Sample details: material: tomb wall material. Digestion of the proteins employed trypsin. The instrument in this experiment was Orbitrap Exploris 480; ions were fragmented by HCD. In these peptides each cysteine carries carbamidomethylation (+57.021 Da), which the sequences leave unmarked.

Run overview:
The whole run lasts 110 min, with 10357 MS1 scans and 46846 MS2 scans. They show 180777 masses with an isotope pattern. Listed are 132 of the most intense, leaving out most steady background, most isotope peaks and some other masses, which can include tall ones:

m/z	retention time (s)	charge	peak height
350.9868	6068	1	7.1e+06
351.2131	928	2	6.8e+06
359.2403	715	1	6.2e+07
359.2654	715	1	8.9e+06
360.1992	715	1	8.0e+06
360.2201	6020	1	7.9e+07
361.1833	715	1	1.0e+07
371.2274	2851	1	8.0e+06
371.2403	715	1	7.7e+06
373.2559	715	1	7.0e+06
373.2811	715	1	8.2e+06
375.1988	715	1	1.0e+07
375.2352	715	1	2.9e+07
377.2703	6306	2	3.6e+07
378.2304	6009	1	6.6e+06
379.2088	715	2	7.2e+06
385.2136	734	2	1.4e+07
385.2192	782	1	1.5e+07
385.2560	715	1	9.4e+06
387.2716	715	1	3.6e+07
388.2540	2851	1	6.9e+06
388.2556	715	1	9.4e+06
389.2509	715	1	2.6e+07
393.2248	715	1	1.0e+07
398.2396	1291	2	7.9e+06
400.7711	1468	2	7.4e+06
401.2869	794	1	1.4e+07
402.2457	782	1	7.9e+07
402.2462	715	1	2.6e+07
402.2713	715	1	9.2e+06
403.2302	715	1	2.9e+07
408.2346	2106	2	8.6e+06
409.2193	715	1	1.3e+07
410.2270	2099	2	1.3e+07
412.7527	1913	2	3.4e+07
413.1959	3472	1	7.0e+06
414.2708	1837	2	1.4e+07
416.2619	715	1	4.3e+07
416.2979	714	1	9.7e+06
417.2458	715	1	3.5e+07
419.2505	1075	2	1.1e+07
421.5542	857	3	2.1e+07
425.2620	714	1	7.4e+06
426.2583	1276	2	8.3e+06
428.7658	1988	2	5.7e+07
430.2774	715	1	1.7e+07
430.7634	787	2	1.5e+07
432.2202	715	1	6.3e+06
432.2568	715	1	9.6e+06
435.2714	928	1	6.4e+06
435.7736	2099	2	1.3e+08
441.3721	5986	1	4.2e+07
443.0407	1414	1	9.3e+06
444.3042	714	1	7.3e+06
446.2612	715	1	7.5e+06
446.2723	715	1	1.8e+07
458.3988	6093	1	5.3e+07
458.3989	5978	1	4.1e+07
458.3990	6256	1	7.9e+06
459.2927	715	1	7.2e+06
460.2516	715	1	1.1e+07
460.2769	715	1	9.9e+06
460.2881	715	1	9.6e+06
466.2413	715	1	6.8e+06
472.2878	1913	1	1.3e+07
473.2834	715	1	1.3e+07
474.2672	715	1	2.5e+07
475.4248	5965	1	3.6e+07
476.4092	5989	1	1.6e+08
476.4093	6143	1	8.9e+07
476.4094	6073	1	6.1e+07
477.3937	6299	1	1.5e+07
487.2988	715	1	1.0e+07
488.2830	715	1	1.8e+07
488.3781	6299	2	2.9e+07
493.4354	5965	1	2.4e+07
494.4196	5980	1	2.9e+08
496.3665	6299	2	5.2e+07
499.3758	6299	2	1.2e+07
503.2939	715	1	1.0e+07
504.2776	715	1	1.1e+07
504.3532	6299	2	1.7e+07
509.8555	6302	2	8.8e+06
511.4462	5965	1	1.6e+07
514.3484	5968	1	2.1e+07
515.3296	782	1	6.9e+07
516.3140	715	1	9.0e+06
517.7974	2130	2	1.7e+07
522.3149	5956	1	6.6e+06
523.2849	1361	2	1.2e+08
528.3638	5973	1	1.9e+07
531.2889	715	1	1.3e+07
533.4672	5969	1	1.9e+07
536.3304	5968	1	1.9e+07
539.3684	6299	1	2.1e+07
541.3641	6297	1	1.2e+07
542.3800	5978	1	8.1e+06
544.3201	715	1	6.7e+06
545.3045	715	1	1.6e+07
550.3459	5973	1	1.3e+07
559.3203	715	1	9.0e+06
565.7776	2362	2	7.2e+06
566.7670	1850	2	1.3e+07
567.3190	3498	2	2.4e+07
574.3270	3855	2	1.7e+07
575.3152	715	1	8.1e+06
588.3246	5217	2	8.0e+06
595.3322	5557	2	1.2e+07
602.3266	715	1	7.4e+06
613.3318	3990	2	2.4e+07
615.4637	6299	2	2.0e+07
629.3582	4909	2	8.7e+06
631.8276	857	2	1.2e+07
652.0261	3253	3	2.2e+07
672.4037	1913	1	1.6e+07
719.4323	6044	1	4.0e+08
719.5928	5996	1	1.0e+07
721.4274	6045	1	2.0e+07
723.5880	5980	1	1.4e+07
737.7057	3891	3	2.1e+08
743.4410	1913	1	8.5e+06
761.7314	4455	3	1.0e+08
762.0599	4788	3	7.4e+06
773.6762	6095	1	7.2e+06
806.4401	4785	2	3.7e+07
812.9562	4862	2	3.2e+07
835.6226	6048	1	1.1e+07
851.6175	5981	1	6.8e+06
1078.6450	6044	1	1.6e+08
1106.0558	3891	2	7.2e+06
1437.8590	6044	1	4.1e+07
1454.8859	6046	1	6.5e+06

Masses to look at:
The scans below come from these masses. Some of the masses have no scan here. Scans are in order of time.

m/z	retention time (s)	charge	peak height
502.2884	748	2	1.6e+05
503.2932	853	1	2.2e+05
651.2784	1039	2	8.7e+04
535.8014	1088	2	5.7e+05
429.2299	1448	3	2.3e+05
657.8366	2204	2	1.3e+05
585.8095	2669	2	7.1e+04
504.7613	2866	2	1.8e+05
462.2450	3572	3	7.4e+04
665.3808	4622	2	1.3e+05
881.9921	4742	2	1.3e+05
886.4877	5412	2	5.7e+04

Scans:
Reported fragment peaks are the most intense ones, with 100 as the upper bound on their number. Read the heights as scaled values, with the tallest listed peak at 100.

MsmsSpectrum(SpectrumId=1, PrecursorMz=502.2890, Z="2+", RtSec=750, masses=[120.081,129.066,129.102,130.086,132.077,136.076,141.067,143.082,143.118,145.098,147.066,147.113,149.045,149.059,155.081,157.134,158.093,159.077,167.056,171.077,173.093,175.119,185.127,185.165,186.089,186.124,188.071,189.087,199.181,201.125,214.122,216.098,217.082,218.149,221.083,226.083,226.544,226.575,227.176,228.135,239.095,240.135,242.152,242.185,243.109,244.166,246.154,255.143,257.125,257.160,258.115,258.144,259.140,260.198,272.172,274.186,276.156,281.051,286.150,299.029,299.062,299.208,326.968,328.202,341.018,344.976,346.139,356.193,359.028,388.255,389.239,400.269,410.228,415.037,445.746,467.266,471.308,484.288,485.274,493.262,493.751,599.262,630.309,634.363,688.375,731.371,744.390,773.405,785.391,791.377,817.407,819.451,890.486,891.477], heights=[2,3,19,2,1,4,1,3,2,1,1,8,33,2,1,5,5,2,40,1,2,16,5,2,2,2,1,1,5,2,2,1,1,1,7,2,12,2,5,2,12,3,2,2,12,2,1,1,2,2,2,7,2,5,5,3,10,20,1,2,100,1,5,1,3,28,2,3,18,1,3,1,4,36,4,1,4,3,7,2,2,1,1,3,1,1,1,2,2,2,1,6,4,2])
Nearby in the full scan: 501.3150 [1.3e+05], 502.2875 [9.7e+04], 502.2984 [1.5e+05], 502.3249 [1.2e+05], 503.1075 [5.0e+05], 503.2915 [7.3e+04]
ID: IAGQYAKPR (prob. 45%) or LAGQYAKPR (prob. 45%)
Mass alone cannot separate the I and L versions.
Annotated peaks, assuming the first: 175.119 y1, 272.172 y2, 400.269 y3, 471.308 y4, 634.363 y5, 819.451 y7, 410.228 y7²⁺, 890.486 y8, 445.746 y8²⁺, 185.127 b2, 242.152 b3, 158.093 y1-NH3, 255.143 y2-NH3, 157.134 a2, 136.076 immonium Y

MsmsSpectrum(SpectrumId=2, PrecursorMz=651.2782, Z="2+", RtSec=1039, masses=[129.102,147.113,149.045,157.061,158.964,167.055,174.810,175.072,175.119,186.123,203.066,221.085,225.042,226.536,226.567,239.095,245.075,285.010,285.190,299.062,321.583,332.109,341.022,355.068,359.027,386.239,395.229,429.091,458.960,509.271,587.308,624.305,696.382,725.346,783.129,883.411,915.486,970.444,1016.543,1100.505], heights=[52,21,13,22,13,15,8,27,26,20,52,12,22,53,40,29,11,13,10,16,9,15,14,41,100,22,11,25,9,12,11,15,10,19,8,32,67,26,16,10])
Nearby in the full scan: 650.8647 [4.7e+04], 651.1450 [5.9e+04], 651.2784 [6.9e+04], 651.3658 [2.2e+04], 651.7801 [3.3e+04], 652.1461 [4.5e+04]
ID: SDESGTTDNFTK (prob. 99%)
Annotated peaks: 147.113 y1, 395.229 y3, 509.271 y4, 725.346 y6, 883.411 y8, 970.444 y9, 203.066 b2, 332.109 b3, 129.102 y1-H2O, 175.072 a2

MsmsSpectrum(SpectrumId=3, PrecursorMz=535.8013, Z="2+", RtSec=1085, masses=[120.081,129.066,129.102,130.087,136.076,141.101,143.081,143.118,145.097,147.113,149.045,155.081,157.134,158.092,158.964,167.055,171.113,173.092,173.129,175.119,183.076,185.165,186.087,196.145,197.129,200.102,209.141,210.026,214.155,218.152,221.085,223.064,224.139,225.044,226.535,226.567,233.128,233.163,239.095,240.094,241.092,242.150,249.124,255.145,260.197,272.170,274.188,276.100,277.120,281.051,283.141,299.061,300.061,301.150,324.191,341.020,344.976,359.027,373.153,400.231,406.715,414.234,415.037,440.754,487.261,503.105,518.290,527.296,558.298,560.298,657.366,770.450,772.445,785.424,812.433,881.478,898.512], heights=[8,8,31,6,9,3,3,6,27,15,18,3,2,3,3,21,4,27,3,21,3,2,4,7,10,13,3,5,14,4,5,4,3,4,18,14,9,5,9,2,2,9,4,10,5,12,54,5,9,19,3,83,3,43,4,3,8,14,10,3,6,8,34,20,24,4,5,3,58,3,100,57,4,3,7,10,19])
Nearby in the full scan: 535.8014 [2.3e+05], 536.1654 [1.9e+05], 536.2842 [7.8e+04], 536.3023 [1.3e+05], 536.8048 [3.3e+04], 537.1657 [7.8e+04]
ID: TAQIVASQPR (prob. 99%)
Annotated peaks: 175.119 y1, 272.170 y2, 400.231 y3, 487.261 y4, 558.298 y5, 657.366 y6, 770.450 y7, 898.512 y8, 173.092 b2, 301.150 b3, 414.234 b4, 158.092 y1-NH3, 255.145 y2-NH3, 881.478 y8-NH3, 440.754 y8-H2O²⁺, 155.081 b2-H2O, 283.141 b3-H2O, 145.097 a2, 143.118 VA-CO internal, 171.113 VA internal, 200.102 AQ internal, 214.155 QI-CO internal, 242.150 QI internal

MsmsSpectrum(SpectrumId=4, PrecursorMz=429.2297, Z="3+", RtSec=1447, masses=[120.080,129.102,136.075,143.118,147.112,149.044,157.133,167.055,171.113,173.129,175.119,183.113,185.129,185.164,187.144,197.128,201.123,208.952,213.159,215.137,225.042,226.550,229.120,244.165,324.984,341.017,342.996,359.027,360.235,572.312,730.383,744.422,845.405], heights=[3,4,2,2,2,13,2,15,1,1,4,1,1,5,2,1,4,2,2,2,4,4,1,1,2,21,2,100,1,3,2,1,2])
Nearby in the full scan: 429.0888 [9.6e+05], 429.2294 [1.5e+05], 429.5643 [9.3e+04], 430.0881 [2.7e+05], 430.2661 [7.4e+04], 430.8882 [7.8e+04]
ID: unidentified

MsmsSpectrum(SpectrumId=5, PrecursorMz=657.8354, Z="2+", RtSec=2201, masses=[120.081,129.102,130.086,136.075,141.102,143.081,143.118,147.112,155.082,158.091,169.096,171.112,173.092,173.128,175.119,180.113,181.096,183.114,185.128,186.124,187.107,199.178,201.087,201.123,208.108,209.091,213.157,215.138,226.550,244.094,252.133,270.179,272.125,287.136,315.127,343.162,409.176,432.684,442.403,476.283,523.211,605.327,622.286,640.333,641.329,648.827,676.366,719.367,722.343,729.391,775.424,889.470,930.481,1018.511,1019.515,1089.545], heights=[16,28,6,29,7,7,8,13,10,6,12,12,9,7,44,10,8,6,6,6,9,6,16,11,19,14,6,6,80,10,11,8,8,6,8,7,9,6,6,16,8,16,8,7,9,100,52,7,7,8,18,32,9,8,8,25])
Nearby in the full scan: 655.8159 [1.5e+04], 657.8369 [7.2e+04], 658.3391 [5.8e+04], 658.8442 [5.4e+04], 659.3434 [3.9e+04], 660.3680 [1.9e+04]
ID: QPAENVAESLTR (prob. 99%)
Annotated peaks: 175.119 y1, 476.283 y4, 605.327 y5, 676.366 y6, 775.424 y7, 889.470 y8, 1018.511 y9, 1089.545 y10, 158.091 y1-NH3, 208.108 b2-H2O, 209.091 b2-NH3, 409.176 b4-NH3, 523.211 b5-NH3, 622.286 b6-NH3, 648.827 p-H2O²⁺, 141.102 PA-CO internal, 143.118 VA-CO internal, 169.096 PA internal, 171.112 VA internal, 173.092 AE-CO internal, 173.128 SL-CO internal, 183.114 SL-H2O internal, 201.087 AE internal, 201.123 SL internal, 215.138 LT internal, 244.094 EN internal, 315.127 AEN internal, 343.162 ENV internal, 1019.515 y9+i

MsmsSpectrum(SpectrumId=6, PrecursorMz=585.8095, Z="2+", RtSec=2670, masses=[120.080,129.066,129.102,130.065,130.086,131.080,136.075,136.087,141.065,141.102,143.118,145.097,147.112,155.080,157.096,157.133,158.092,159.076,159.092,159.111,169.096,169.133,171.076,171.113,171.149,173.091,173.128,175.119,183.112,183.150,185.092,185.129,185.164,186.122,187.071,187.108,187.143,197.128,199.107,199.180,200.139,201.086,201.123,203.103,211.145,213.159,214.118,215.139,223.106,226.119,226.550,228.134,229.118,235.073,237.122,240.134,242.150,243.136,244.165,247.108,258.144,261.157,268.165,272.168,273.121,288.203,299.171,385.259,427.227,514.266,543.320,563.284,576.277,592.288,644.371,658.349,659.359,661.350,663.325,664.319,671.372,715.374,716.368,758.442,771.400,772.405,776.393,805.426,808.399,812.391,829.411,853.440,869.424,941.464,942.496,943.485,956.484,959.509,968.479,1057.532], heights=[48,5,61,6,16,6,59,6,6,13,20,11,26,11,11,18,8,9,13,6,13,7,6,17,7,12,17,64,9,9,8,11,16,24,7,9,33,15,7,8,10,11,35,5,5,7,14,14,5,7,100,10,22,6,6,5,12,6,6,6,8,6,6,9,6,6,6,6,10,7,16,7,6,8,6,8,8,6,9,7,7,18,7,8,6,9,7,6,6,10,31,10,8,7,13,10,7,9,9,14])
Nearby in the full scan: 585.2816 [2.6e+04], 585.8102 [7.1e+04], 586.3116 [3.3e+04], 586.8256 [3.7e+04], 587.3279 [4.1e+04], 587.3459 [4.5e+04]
ID: IDINGDGTPLR (prob. 99%)
Annotated peaks: 175.119 y1, 288.203 y2, 385.259 y3, 543.320 y5, 272.168 y5²⁺, 658.349 y6, 715.374 y7, 829.411 y8, 942.496 y9, 1057.532 y10, 229.118 b2, 158.092 y1-NH3, 812.391 y8-NH3, 201.123 a2

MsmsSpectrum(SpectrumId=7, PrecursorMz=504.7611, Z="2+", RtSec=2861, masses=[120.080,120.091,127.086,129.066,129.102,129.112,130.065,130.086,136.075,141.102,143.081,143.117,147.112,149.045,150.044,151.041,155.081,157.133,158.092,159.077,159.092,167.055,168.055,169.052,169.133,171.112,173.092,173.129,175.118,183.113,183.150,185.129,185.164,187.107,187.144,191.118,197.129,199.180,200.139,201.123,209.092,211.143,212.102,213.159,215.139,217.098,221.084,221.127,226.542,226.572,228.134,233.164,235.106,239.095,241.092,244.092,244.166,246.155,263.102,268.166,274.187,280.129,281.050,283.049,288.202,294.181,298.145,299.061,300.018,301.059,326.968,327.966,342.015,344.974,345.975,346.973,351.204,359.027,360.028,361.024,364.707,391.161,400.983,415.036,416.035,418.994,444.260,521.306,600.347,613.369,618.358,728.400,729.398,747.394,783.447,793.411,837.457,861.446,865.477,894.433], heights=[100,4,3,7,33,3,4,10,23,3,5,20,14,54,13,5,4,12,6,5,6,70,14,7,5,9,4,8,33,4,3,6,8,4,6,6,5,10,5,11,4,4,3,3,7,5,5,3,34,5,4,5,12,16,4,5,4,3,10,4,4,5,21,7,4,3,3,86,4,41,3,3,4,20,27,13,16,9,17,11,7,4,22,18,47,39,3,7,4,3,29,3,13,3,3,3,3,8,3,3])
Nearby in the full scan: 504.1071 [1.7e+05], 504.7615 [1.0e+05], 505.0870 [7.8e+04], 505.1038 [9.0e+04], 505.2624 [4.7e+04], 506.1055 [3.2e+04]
ID: FDQPGLGFK (prob. 99%)
Annotated peaks: 147.112 y1, 294.181 y2, 351.204 y3, 521.306 y5, 618.358 y6, 861.446 y8, 263.102 b2, 391.161 b3, 129.102 y1-H2O, 130.086 y1-NH3, 729.398 y7-NH3, 235.106 a2, 120.080 immonium F

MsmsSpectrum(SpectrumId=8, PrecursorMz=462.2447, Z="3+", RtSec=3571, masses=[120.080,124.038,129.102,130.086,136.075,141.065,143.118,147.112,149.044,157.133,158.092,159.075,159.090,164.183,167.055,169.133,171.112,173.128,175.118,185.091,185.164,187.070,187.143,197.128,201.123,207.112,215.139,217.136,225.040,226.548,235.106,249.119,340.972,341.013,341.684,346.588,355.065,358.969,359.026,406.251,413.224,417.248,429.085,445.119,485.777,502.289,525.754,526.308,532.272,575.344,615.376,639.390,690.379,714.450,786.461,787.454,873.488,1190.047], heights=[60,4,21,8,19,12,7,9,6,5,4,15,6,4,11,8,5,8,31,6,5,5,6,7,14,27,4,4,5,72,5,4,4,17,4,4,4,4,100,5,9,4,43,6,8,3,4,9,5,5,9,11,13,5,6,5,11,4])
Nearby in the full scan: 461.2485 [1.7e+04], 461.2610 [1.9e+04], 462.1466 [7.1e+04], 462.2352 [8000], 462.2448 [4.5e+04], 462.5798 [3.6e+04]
ID: GEIDPSFLITHR (prob. 99%)
Annotated peaks: 175.118 y1, 413.224 y3, 526.308 y4, 639.390 y5, 786.461 y6, 873.488 y7, 485.777 y8²⁺, 187.070 b2, 158.092 y1-NH3, 159.075 a2, 120.080 immonium F

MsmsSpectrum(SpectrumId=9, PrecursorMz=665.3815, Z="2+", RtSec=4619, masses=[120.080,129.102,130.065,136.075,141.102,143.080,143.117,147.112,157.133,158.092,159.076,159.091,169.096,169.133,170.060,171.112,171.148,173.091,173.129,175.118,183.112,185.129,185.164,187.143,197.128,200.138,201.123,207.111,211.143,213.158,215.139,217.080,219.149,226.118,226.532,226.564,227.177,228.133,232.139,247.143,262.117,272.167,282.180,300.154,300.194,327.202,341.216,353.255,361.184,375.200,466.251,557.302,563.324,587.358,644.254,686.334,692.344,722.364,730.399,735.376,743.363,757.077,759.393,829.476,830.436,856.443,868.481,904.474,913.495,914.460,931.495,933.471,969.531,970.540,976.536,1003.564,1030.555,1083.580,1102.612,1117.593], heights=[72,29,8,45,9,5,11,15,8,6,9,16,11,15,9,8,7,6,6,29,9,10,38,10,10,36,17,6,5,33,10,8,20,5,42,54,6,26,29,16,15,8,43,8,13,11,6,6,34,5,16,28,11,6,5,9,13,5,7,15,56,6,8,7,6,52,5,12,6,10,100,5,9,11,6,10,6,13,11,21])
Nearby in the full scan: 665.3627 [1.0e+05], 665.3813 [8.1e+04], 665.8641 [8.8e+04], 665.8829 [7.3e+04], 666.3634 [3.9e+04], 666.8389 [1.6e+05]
ID: VLSVPVGDAFLGR (prob. 99%)
Annotated peaks: 175.118 y1, 232.139 y2, 563.324 y5, 735.376 y7, 931.495 y9, 466.251 y9²⁺, 1030.555 y10, 1117.593 y11, 213.158 b2, 300.194 b3, 158.092 y1-NH3, 914.460 y9-NH3, 282.180 b3-H2O, 185.164 a2, 120.080 immonium F

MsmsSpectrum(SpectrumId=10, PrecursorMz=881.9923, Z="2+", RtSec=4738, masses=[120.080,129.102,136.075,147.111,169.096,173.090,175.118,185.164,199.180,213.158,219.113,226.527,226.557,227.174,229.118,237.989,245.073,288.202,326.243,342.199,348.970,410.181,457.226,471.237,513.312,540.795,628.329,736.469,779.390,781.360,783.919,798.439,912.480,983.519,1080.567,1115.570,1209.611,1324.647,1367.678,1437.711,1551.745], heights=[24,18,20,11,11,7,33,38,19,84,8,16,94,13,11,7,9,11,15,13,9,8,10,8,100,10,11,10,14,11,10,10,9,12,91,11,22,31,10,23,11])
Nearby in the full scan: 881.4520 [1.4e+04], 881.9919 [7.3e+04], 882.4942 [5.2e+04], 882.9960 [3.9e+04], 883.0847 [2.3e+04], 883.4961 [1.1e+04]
ID: VLILDEPANGLDPAGIR (prob. 99%)
Annotated peaks: 175.118 y1, 288.202 y2, 513.312 y5, 628.329 y6, 798.439 y8, 912.480 y9, 983.519 y10, 1080.567 y11, 540.795 y11²⁺, 1209.611 y12, 1324.647 y13, 1437.711 y14, 213.158 b2, 326.243 b3, 185.164 a2, 169.096 PA internal, 199.180 LI-CO internal, 227.174 LI internal, 229.118 LD internal, 245.073 DE internal, 342.199 ILD internal, 471.237 ILDE internal

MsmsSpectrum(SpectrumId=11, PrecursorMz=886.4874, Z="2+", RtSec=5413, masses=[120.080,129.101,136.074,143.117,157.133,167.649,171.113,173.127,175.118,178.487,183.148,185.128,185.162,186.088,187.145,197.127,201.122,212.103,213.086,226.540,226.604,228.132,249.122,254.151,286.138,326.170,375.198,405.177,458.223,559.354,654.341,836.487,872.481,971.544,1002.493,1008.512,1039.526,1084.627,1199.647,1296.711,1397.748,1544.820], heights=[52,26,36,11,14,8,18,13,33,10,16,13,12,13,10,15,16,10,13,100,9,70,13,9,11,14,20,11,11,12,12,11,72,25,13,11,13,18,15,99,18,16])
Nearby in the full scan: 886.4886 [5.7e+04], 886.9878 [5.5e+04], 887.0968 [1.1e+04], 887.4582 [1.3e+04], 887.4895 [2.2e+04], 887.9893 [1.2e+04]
ID: VQFTPDLVPTDLIGTR (prob. 99%)
Annotated peaks: 175.118 y1, 559.354 y5, 872.481 y8, 971.544 y9, 1084.627 y10, 1199.647 y11, 1296.711 y12, 1397.748 y13, 1544.820 y14, 228.132 b2, 375.198 b3, 143.117 IG-CO internal, 171.113 IG internal, 197.127 VP internal, 213.086 PD internal, 249.122 FT internal, 326.170 PDL internal, 120.080 immonium F

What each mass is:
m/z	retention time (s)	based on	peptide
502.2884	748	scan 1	IAGQYAKPR (I or L uncertain)
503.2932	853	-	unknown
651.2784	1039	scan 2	SDESGTTDNFTK
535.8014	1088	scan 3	TAQIVASQPR
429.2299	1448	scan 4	unknown
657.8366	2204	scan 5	QPAENVAESLTR
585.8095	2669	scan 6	IDINGDGTPLR
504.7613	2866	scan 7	FDQPGLGFK
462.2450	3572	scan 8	GEIDPSFLITHR
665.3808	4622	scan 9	VLSVPVGDAFLGR
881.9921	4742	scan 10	VLILDEPANGLDPAGIR
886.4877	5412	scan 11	VQFTPDLVPTDLIGTR